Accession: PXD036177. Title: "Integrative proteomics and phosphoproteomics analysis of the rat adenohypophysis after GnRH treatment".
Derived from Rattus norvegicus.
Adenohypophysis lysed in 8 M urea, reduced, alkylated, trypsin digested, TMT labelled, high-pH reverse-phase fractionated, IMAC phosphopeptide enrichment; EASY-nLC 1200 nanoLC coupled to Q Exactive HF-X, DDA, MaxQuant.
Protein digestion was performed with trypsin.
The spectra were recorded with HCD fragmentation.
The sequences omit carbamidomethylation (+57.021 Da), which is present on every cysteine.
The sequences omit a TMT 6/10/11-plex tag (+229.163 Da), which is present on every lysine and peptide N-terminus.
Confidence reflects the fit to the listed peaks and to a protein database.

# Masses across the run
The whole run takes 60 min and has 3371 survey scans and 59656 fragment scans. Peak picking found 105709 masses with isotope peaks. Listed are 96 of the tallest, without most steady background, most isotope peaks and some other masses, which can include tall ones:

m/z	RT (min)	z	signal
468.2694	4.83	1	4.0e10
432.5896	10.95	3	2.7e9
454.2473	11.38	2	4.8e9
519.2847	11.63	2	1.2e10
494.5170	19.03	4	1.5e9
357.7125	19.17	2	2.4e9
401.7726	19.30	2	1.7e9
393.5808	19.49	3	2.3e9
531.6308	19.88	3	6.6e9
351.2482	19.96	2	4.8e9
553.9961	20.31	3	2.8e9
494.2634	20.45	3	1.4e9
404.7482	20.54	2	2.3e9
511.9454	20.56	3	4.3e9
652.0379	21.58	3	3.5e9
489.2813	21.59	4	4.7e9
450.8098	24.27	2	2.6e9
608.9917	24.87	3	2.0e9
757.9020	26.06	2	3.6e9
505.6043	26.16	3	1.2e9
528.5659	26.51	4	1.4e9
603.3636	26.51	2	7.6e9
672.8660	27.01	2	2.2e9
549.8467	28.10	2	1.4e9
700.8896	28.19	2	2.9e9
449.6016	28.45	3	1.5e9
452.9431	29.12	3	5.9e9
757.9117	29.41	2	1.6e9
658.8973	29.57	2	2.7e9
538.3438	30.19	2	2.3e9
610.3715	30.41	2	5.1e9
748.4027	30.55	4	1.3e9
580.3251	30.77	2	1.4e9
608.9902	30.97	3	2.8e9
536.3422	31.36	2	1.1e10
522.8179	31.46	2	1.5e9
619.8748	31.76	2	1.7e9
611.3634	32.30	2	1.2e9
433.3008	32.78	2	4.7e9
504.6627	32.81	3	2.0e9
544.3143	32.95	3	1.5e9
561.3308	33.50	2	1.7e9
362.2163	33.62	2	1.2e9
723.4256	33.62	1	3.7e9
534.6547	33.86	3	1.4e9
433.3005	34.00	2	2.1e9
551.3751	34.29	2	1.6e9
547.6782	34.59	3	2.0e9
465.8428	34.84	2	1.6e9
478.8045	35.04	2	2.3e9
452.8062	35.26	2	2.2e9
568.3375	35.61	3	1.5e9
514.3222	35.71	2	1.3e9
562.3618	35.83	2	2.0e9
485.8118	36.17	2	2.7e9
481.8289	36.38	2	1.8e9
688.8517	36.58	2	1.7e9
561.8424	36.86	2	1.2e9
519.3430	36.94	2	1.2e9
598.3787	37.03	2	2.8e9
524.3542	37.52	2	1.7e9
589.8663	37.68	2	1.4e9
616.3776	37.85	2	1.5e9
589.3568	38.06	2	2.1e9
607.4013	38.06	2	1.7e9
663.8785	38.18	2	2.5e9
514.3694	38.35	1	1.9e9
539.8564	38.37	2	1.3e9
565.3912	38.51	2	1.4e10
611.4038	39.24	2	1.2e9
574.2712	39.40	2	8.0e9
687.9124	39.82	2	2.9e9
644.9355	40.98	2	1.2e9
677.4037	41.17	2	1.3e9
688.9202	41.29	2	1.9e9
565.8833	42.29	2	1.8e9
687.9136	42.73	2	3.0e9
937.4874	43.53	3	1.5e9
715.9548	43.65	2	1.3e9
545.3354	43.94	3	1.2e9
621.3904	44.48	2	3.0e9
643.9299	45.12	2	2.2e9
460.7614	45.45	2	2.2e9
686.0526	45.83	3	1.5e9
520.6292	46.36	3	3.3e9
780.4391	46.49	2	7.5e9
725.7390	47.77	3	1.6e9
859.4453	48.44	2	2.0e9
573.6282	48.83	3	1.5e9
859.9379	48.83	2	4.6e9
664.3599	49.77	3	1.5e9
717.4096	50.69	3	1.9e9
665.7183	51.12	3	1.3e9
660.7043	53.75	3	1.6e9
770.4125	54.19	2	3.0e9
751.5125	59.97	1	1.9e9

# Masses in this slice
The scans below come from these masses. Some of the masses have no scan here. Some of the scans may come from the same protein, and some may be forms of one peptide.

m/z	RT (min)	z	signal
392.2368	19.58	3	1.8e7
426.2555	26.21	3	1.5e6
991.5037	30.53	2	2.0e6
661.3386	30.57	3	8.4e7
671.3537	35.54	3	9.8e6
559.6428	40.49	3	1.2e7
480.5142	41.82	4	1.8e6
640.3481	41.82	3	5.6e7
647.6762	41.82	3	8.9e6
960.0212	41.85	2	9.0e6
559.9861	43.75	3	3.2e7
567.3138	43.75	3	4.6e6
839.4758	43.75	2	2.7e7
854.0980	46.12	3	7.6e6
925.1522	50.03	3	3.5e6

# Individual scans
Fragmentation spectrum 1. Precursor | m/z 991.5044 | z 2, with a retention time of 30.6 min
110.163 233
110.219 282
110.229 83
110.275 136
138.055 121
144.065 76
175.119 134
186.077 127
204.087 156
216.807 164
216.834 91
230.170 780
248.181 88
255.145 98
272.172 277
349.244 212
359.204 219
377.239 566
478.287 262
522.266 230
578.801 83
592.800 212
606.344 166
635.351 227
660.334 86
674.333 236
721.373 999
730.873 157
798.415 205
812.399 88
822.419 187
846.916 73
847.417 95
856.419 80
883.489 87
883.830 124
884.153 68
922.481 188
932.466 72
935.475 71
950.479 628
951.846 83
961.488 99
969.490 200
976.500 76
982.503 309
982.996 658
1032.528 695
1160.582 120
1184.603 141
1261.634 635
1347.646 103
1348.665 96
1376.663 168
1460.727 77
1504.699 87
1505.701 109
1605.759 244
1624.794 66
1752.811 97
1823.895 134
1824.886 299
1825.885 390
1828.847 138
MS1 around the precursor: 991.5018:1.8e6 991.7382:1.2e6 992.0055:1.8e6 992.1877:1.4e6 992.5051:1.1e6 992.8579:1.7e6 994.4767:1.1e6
Proposed peptides: {"FTQDTQPHYIYSPR": "near certain, 99%"}
Fragment annotation: 175.119 -> y1+ +R | 272.172 -> y2+ +P | 359.204 -> y3+ +S | 522.266 -> y4+ +Y | 635.351 -> y5+ +I | 798.415 -> y6+ +Y | 935.475 -> y7+ +H | 1032.528 -> y8+ +P | 1160.582 -> y9+ +Q | 1261.634 -> y10+ +T | 1376.663 -> y11+ +D | 1605.759 -> y13+ +TQ | 377.239 -> b1+ +F | 478.287 -> b2+ +T | 606.344 -> b3+ +Q | 721.373 -> b4+ +D | 822.419 -> b5+ +T | 950.479 -> b6+ +Q | 592.800 -> b8++ +PH | 1347.646 -> b9+ +Y | 674.333 -> b9++ | 1460.727 -> b10+ +I | 730.873 -> b10++ | 812.399 -> b11++ +Y | 255.145 -> y2-NH3+ | 932.466 -> b6-H2O+ | 846.916 -> b12-H2O++ | 349.244 -> a1+ | 922.481 -> a6+ | 982.503 -> parent-H2O++ | 982.996 -> parent-NH3++ | 230.170 -> cleaved tag | 847.417 -> b12-H2O++ M+1

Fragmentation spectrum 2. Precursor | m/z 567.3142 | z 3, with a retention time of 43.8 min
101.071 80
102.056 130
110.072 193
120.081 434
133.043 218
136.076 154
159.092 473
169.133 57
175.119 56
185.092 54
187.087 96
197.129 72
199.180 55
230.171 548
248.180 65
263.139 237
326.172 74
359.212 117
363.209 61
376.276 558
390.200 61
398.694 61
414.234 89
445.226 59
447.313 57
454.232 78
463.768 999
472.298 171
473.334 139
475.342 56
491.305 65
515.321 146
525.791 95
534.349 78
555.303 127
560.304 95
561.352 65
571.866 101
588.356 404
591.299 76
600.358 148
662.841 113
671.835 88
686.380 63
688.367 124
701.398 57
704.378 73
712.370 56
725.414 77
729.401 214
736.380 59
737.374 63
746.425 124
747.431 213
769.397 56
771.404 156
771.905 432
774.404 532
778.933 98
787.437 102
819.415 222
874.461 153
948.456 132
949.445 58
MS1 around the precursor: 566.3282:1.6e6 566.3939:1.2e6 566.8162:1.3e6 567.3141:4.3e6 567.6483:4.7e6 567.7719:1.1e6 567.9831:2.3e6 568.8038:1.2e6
Proposed peptides: not identified

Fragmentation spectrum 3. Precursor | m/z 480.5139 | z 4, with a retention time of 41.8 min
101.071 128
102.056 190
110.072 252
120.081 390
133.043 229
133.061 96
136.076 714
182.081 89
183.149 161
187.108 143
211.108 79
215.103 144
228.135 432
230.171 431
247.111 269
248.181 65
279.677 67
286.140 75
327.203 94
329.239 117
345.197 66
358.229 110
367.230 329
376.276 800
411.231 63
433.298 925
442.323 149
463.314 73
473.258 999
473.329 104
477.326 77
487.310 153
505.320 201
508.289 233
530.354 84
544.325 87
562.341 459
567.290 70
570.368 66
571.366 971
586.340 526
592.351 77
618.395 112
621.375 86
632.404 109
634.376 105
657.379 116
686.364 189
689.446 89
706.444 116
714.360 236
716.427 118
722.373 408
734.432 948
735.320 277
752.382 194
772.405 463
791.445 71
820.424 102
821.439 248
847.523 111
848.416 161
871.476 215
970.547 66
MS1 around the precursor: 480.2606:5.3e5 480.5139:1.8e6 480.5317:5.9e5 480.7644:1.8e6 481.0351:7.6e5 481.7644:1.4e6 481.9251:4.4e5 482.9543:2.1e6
Proposed peptides: {"QDLADVVQVCEGK": "near certain, 99%"}
Fragment annotation: 376.276 -> y1+ +K | 433.298 -> y2+ +G | 562.341 -> y3+ +E | 722.373 -> y4+ +C | 821.439 -> y5+ +V | 358.229 -> b1+ +Q | 473.258 -> b2+ +D | 586.340 -> b3+ +L | 657.379 -> b4+ +A | 772.405 -> b5+ +D | 871.476 -> b6+ +V | 970.547 -> b7+ +V | 544.325 -> y3-H2O+ | 286.140 -> int(ADV) | 327.203 -> int(VVQ) | 101.071 -> imm Q | 102.056 -> imm E | 133.043 -> imm C(cam) | 230.171 -> cleaved tag

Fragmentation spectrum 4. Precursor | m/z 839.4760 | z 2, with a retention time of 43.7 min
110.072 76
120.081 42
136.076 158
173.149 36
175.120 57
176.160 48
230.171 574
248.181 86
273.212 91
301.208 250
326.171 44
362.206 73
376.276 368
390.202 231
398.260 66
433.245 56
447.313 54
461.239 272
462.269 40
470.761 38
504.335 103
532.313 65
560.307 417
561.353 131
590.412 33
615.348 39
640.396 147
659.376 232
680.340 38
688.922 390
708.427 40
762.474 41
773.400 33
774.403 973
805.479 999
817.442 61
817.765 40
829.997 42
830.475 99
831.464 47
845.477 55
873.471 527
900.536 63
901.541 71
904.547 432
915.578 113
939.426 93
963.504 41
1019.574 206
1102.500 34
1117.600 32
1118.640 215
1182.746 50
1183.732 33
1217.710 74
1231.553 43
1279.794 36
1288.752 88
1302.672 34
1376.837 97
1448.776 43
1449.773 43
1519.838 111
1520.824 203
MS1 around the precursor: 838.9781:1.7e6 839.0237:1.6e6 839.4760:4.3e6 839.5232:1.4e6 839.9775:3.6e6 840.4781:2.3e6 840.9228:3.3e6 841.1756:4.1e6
Proposed peptides: {"CAVVDVPFGGAK": "near certain, 99%"}
Fragment annotation: 376.276 -> y1+ +K | 447.313 -> y2+ +A | 504.335 -> y3+ +G | 561.353 -> y4+ +G | 708.427 -> y5+ +F | 805.479 -> y6+ +P | 904.547 -> y7+ +V | 1019.574 -> y8+ +D | 1118.640 -> y9+ +V | 1217.710 -> y10+ +V | 1288.752 -> y11+ +A | 390.202 -> b1+ +C | 461.239 -> b2+ +A | 560.307 -> b3+ +V | 659.376 -> b4+ +V | 774.403 -> b5+ +D | 873.471 -> b6+ +V | 1117.600 -> b8+ +PF | 1302.672 -> b11+ +GGA | 362.206 -> a1+ | 433.245 -> a2+ | 532.313 -> a3+ | 845.477 -> a6+ | 830.475 -> parent-H2O++ | 120.081 -> imm F | 230.171 -> cleaved tag

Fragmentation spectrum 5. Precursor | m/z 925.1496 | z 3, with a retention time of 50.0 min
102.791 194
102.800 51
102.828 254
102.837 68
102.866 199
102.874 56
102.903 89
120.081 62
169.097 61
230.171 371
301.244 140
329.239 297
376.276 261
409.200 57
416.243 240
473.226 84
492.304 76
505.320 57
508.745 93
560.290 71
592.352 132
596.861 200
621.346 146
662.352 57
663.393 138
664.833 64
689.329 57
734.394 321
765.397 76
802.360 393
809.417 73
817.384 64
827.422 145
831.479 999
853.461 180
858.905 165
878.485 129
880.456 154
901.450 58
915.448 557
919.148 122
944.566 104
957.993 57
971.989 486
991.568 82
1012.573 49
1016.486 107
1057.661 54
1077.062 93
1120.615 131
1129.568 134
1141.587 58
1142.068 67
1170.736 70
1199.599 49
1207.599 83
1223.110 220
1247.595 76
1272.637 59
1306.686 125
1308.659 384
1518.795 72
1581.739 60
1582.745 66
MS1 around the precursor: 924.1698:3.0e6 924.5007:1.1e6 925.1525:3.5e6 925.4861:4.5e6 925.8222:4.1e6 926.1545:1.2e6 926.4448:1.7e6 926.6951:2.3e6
Proposed peptides: unassigned

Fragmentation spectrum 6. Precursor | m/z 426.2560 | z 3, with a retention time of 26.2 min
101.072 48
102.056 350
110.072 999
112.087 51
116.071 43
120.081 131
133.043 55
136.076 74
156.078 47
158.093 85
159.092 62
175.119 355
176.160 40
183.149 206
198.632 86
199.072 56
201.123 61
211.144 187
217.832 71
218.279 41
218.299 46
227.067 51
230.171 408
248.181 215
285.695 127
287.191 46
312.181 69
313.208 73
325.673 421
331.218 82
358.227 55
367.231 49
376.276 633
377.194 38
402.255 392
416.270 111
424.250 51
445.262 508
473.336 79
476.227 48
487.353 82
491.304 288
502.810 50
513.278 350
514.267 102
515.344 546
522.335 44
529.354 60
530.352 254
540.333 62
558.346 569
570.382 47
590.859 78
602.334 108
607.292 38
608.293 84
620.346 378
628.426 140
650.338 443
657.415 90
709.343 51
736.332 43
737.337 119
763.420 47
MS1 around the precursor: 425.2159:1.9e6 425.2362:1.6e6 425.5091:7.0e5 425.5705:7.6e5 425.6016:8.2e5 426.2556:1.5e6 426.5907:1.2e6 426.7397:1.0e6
Proposed peptides: {"GASIVEDK": "near certain, 99%"}
Fragment annotation: 376.276 -> y1+ +K | 491.304 -> y2+ +D | 620.346 -> y3+ +E | 287.191 -> b1+ +G | 358.227 -> b2+ +A | 445.262 -> b3+ +S | 558.346 -> b4+ +I | 657.415 -> b5+ +V | 602.334 -> y3-H2O+ | 540.333 -> b4-H2O+ | 530.352 -> a4+ | 102.056 -> imm E | 230.171 -> cleaved tag

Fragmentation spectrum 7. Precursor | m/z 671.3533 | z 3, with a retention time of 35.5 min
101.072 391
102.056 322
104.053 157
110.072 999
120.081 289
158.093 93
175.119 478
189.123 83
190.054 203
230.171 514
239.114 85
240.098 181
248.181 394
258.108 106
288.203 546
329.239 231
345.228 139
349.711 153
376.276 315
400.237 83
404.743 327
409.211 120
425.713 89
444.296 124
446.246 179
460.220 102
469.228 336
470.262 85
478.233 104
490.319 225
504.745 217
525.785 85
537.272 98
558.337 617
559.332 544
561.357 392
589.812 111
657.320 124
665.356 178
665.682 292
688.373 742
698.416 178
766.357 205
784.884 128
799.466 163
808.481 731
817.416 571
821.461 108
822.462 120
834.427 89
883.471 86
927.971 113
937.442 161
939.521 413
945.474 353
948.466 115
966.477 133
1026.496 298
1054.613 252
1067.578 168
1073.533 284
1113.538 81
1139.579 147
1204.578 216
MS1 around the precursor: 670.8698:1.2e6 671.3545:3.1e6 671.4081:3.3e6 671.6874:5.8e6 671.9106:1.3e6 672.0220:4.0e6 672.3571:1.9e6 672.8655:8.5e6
Proposed peptides: {"SELEEQQMHLNVGLR": "near certain, 99%"}
Fragment annotation: 175.119 -> y1+ +R | 288.203 -> y2+ +L | 345.228 -> y3+ +G | 444.296 -> y4+ +V | 558.337 -> y5+ +N | 808.481 -> y7+ +HL | 404.743 -> y7++ | 939.521 -> y8+ +M | 470.262 -> y8++ | 1067.578 -> y9+ +Q | 446.246 -> b2+ +SE | 559.332 -> b3+ +L | 688.373 -> b4+ +E | 817.416 -> b5+ +E | 945.474 -> b6+ +Q | 1073.533 -> b7+ +Q | 1204.578 -> b8+ +M | 784.884 -> b11++ +HLN | 158.093 -> y1-NH3+ | 525.785 -> y9-NH3++ | 589.812 -> y10-NH3++ | 665.356 -> parent-H2O+++ | 665.682 -> parent-NH3+++ | 240.098 -> int(EQ-H2O) | 258.108 -> int(EQ) | 101.072 -> imm Q | 102.056 -> imm E | 104.053 -> imm M | 110.072 -> imm H | 230.171 -> cleaved tag

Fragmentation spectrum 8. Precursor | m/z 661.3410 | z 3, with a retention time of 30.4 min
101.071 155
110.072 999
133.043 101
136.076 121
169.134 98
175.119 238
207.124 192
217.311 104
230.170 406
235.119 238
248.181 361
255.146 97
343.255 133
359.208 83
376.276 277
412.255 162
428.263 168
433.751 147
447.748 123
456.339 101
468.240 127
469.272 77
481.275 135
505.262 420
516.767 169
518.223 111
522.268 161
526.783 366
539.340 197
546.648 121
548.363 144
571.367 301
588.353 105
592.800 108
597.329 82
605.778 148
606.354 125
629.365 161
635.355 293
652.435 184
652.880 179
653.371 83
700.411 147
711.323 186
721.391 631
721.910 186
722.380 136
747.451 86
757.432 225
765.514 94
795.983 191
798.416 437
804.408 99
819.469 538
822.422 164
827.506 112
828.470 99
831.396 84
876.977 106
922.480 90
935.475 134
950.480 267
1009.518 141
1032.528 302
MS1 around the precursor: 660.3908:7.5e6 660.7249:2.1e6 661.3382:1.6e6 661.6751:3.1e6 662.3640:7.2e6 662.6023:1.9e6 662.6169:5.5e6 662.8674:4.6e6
The same neutral mass as scan 1, in a different charge state and at about the same time. Shared peaks include that scan's b8++, y1+, y3+, y4+, y5+, y6+, y7+ and y8+.
Proposed peptides: {"FTQDTQPHYIYSPR": "near certain, 99%"}
Fragment annotation: 175.119 -> y1+ +R | 359.208 -> y3+ +SP | 522.268 -> y4+ +Y | 635.355 -> y5+ +I | 798.416 -> y6+ +Y | 935.475 -> y7+ +H | 468.240 -> y7++ | 1032.528 -> y8+ +P | 516.767 -> y8++ | 822.422 -> b5+ | 950.480 -> b6+ +Q | 592.800 -> b8++ +PH | 255.146 -> y2-NH3+ | 804.408 -> b5-H2O+ | 922.480 -> a6+ | 101.071 -> imm Q | 110.072 -> imm H | 136.076 -> imm Y | 230.170 -> cleaved tag

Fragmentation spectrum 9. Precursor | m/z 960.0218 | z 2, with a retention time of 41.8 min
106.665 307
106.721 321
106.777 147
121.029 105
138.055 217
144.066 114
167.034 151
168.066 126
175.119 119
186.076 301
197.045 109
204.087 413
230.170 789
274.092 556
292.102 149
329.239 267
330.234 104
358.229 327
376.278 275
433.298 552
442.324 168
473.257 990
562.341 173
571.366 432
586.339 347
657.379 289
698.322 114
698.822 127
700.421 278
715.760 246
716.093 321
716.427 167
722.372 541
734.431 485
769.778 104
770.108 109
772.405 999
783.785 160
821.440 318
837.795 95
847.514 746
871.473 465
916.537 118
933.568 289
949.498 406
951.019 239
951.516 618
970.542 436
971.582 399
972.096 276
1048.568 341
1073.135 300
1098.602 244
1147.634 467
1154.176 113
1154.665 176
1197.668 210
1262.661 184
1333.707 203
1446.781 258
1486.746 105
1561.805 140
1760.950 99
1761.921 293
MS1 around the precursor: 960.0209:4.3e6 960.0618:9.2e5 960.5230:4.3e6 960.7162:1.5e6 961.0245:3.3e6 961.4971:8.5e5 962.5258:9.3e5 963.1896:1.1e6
Same neutral mass as scan 3, at another charge and at about the same time. Recurring here: scan 3's b5+, b6+, b7+, y1+, y2+, y3+, y4+ and y5+.
Proposed peptides: {"QDLADVVQVCEGK": "near certain, 99%"}
Fragment annotation: 376.278 -> y1+ +K | 433.298 -> y2+ +G | 562.341 -> y3+ +E | 722.372 -> y4+ +C | 821.440 -> y5+ +V | 949.498 -> y6+ +Q | 1048.568 -> y7+ +V | 1147.634 -> y8+ +V | 1262.661 -> y9+ +D | 1333.707 -> y10+ +A | 1446.781 -> y11+ +L | 1561.805 -> y12+ +D | 358.229 -> b1+ +Q | 473.257 -> b2+ +D | 586.339 -> b3+ +L | 657.379 -> b4+ +A | 772.405 -> b5+ +D | 871.473 -> b6+ +V | 970.542 -> b7+ +V | 1098.602 -> b8+ +Q | 1197.668 -> b9+ +V | 1486.746 -> b11+ +CE | 330.234 -> a1+ | 951.019 -> parent-H2O++ | 951.516 -> parent-NH3++ | 230.170 -> cleaved tag

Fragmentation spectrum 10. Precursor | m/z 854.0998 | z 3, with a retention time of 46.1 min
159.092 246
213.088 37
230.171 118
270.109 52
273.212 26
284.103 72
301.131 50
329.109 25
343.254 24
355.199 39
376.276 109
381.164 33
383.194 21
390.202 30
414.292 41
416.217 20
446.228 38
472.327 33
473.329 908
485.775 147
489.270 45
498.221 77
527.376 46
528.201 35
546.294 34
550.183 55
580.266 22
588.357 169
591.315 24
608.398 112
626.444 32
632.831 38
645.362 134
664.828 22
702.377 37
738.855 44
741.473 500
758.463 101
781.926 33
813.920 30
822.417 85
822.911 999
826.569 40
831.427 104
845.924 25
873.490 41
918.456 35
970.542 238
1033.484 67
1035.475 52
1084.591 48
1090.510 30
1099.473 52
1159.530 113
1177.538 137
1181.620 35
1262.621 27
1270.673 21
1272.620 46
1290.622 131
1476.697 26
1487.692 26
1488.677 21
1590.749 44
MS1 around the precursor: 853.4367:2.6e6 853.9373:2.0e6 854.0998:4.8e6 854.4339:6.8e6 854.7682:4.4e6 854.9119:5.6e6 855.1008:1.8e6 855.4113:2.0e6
Proposed peptides: {"CVGVGESDGSIWNPDGIDPK": "near certain, 99%"}
Fragment annotation: 376.276 -> y1+ +K | 473.329 -> y2+ +P | 588.357 -> y3+ +D | 758.463 -> y5+ +GI | 873.490 -> y6+ +D | 970.542 -> y7+ +P | 485.775 -> y7++ | 1084.591 -> y8+ +N | 1270.673 -> y9+ +W | 390.202 -> b1+ +C | 489.270 -> b2+ +V | 546.294 -> b3+ +G | 645.362 -> b4+ +V | 702.377 -> b5+ +G | 831.427 -> b6+ +E | 918.456 -> b7+ +S | 1033.484 -> b8+ +D | 1090.510 -> b9+ +G | 1177.538 -> b10+ +S | 1290.622 -> b11+ +I | 1476.697 -> b12+ +W | 1590.749 -> b13+ +N | 1159.530 -> b10-H2O+ | 1272.620 -> b11-H2O+ | 1262.621 -> a11+ | 213.088 -> int(PD) | 270.109 -> int(PDG) | 301.131 -> int(WN) | 383.194 -> int(PDGI) | 498.221 -> int(PDGID) | 159.092 -> imm W | 230.171 -> cleaved tag

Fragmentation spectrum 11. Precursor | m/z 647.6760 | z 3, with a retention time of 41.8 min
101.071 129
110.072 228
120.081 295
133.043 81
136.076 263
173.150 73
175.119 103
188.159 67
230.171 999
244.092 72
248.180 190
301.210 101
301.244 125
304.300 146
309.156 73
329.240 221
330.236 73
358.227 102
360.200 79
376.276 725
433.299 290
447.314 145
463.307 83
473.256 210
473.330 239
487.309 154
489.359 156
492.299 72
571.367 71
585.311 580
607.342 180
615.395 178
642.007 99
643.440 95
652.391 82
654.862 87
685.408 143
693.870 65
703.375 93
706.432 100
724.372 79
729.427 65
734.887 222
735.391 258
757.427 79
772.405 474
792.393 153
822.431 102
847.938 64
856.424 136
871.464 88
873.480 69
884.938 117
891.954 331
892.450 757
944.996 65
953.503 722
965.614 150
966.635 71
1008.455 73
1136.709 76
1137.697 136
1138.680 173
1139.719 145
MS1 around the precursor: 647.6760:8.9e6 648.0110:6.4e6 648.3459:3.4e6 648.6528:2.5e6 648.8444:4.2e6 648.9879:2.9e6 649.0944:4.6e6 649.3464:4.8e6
Relative to scan 9, this peptide measures about 21.98 Da heavier. Recurring here: that scan's b1+, b2+, b5+, b6+, y1+ and y2+.
Proposed peptides: {"QDLADVVQVCEGK with a sodium ion in place of a proton (+21.982 Da); the site is not settled": "very likely, 90%"}
Fragment annotation: 376.276 -> y1+ +K | 433.299 -> y2+ +G | 585.311 -> y8++ | 734.887 -> y11++ +LAD | 792.393 -> y12++ +D | 358.227 -> b1+ +Q | 473.256 -> b2+ +D | 772.405 -> b5+ +LAD | 871.464 -> b6+ +V | 330.236 -> a1+ | 642.007 -> parent-NH3+++ | 101.071 -> imm Q | 133.043 -> imm C(cam) | 230.171 -> cleaved tag | 735.391 -> y11++ M+1

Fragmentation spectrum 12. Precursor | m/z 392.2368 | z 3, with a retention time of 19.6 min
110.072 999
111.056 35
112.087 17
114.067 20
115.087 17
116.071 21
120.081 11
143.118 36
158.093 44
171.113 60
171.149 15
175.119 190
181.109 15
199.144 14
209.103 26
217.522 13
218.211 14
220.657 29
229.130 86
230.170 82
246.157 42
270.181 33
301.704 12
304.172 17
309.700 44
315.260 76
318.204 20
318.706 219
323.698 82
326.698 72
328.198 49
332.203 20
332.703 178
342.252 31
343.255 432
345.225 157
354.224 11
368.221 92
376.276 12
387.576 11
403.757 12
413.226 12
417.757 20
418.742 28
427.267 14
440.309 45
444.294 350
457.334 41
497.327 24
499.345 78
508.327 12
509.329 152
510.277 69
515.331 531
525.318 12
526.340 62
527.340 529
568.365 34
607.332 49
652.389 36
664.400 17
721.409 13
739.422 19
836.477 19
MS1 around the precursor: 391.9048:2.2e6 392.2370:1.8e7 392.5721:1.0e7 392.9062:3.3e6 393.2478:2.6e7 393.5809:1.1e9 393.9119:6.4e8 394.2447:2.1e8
Proposed peptides: {"LPQPPTHR": "near certain, 99%"}
Fragment annotation: 175.119 -> y1+ +R | 413.226 -> y3+ +TH | 510.277 -> y4+ +P | 607.332 -> y5+ +P | 304.172 -> y5++ | 343.255 -> b1+ +L | 440.309 -> b2+ +P | 568.365 -> b3+ +Q | 158.093 -> y1-NH3+ | 315.260 -> a1+ | 110.072 -> imm H | 112.087 -> imm R-NH3 | 230.170 -> cleaved tag

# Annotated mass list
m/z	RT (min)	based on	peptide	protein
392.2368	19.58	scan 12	LPQPPTHR	Dync1h1
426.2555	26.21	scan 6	GASIVEDK	Glud1
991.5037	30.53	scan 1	FTQDTQPHYIYSPR	Dync1h1
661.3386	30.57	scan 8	FTQDTQPHYIYSPR	Dync1h1
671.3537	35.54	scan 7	SELEEQQMHLNVGLR	Dync1h1
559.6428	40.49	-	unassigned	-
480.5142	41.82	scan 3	QDLADVVQVCEGK	Dync1h1
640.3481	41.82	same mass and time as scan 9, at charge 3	QDLADVVQVCEGK	Dync1h1
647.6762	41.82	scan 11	QDLADVVQVCEGK and a sodium ion in place of a proton (+21.982 Da), position not fixed by the fragments	Dync1h1
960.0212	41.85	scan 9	QDLADVVQVCEGK	Dync1h1
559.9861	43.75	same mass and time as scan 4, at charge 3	CAVVDVPFGGAK	Glud1
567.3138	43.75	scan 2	unassigned	-
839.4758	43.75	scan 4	CAVVDVPFGGAK	Glud1
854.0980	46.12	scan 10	CVGVGESDGSIWNPDGIDPK	Glud1
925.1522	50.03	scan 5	unassigned	-

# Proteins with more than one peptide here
- Scans 1, 3, 7, 8, 9, 11 and 12: 4 peptides of Cytoplasmic dynein 1 heavy chain 1 (Dync1h1, P38650). These scans cover residues 2782-2795, 3131-3138, 3190-3204 and 4427-4439 of its 4644 residues.
- Scans 4, 6 and 10: 3 peptides of Glutamate dehydrogenase 1, mitochondrial (Glud1, P10860). These scans cover residues 77-84, 172-183 and 327-346 of its 558 residues.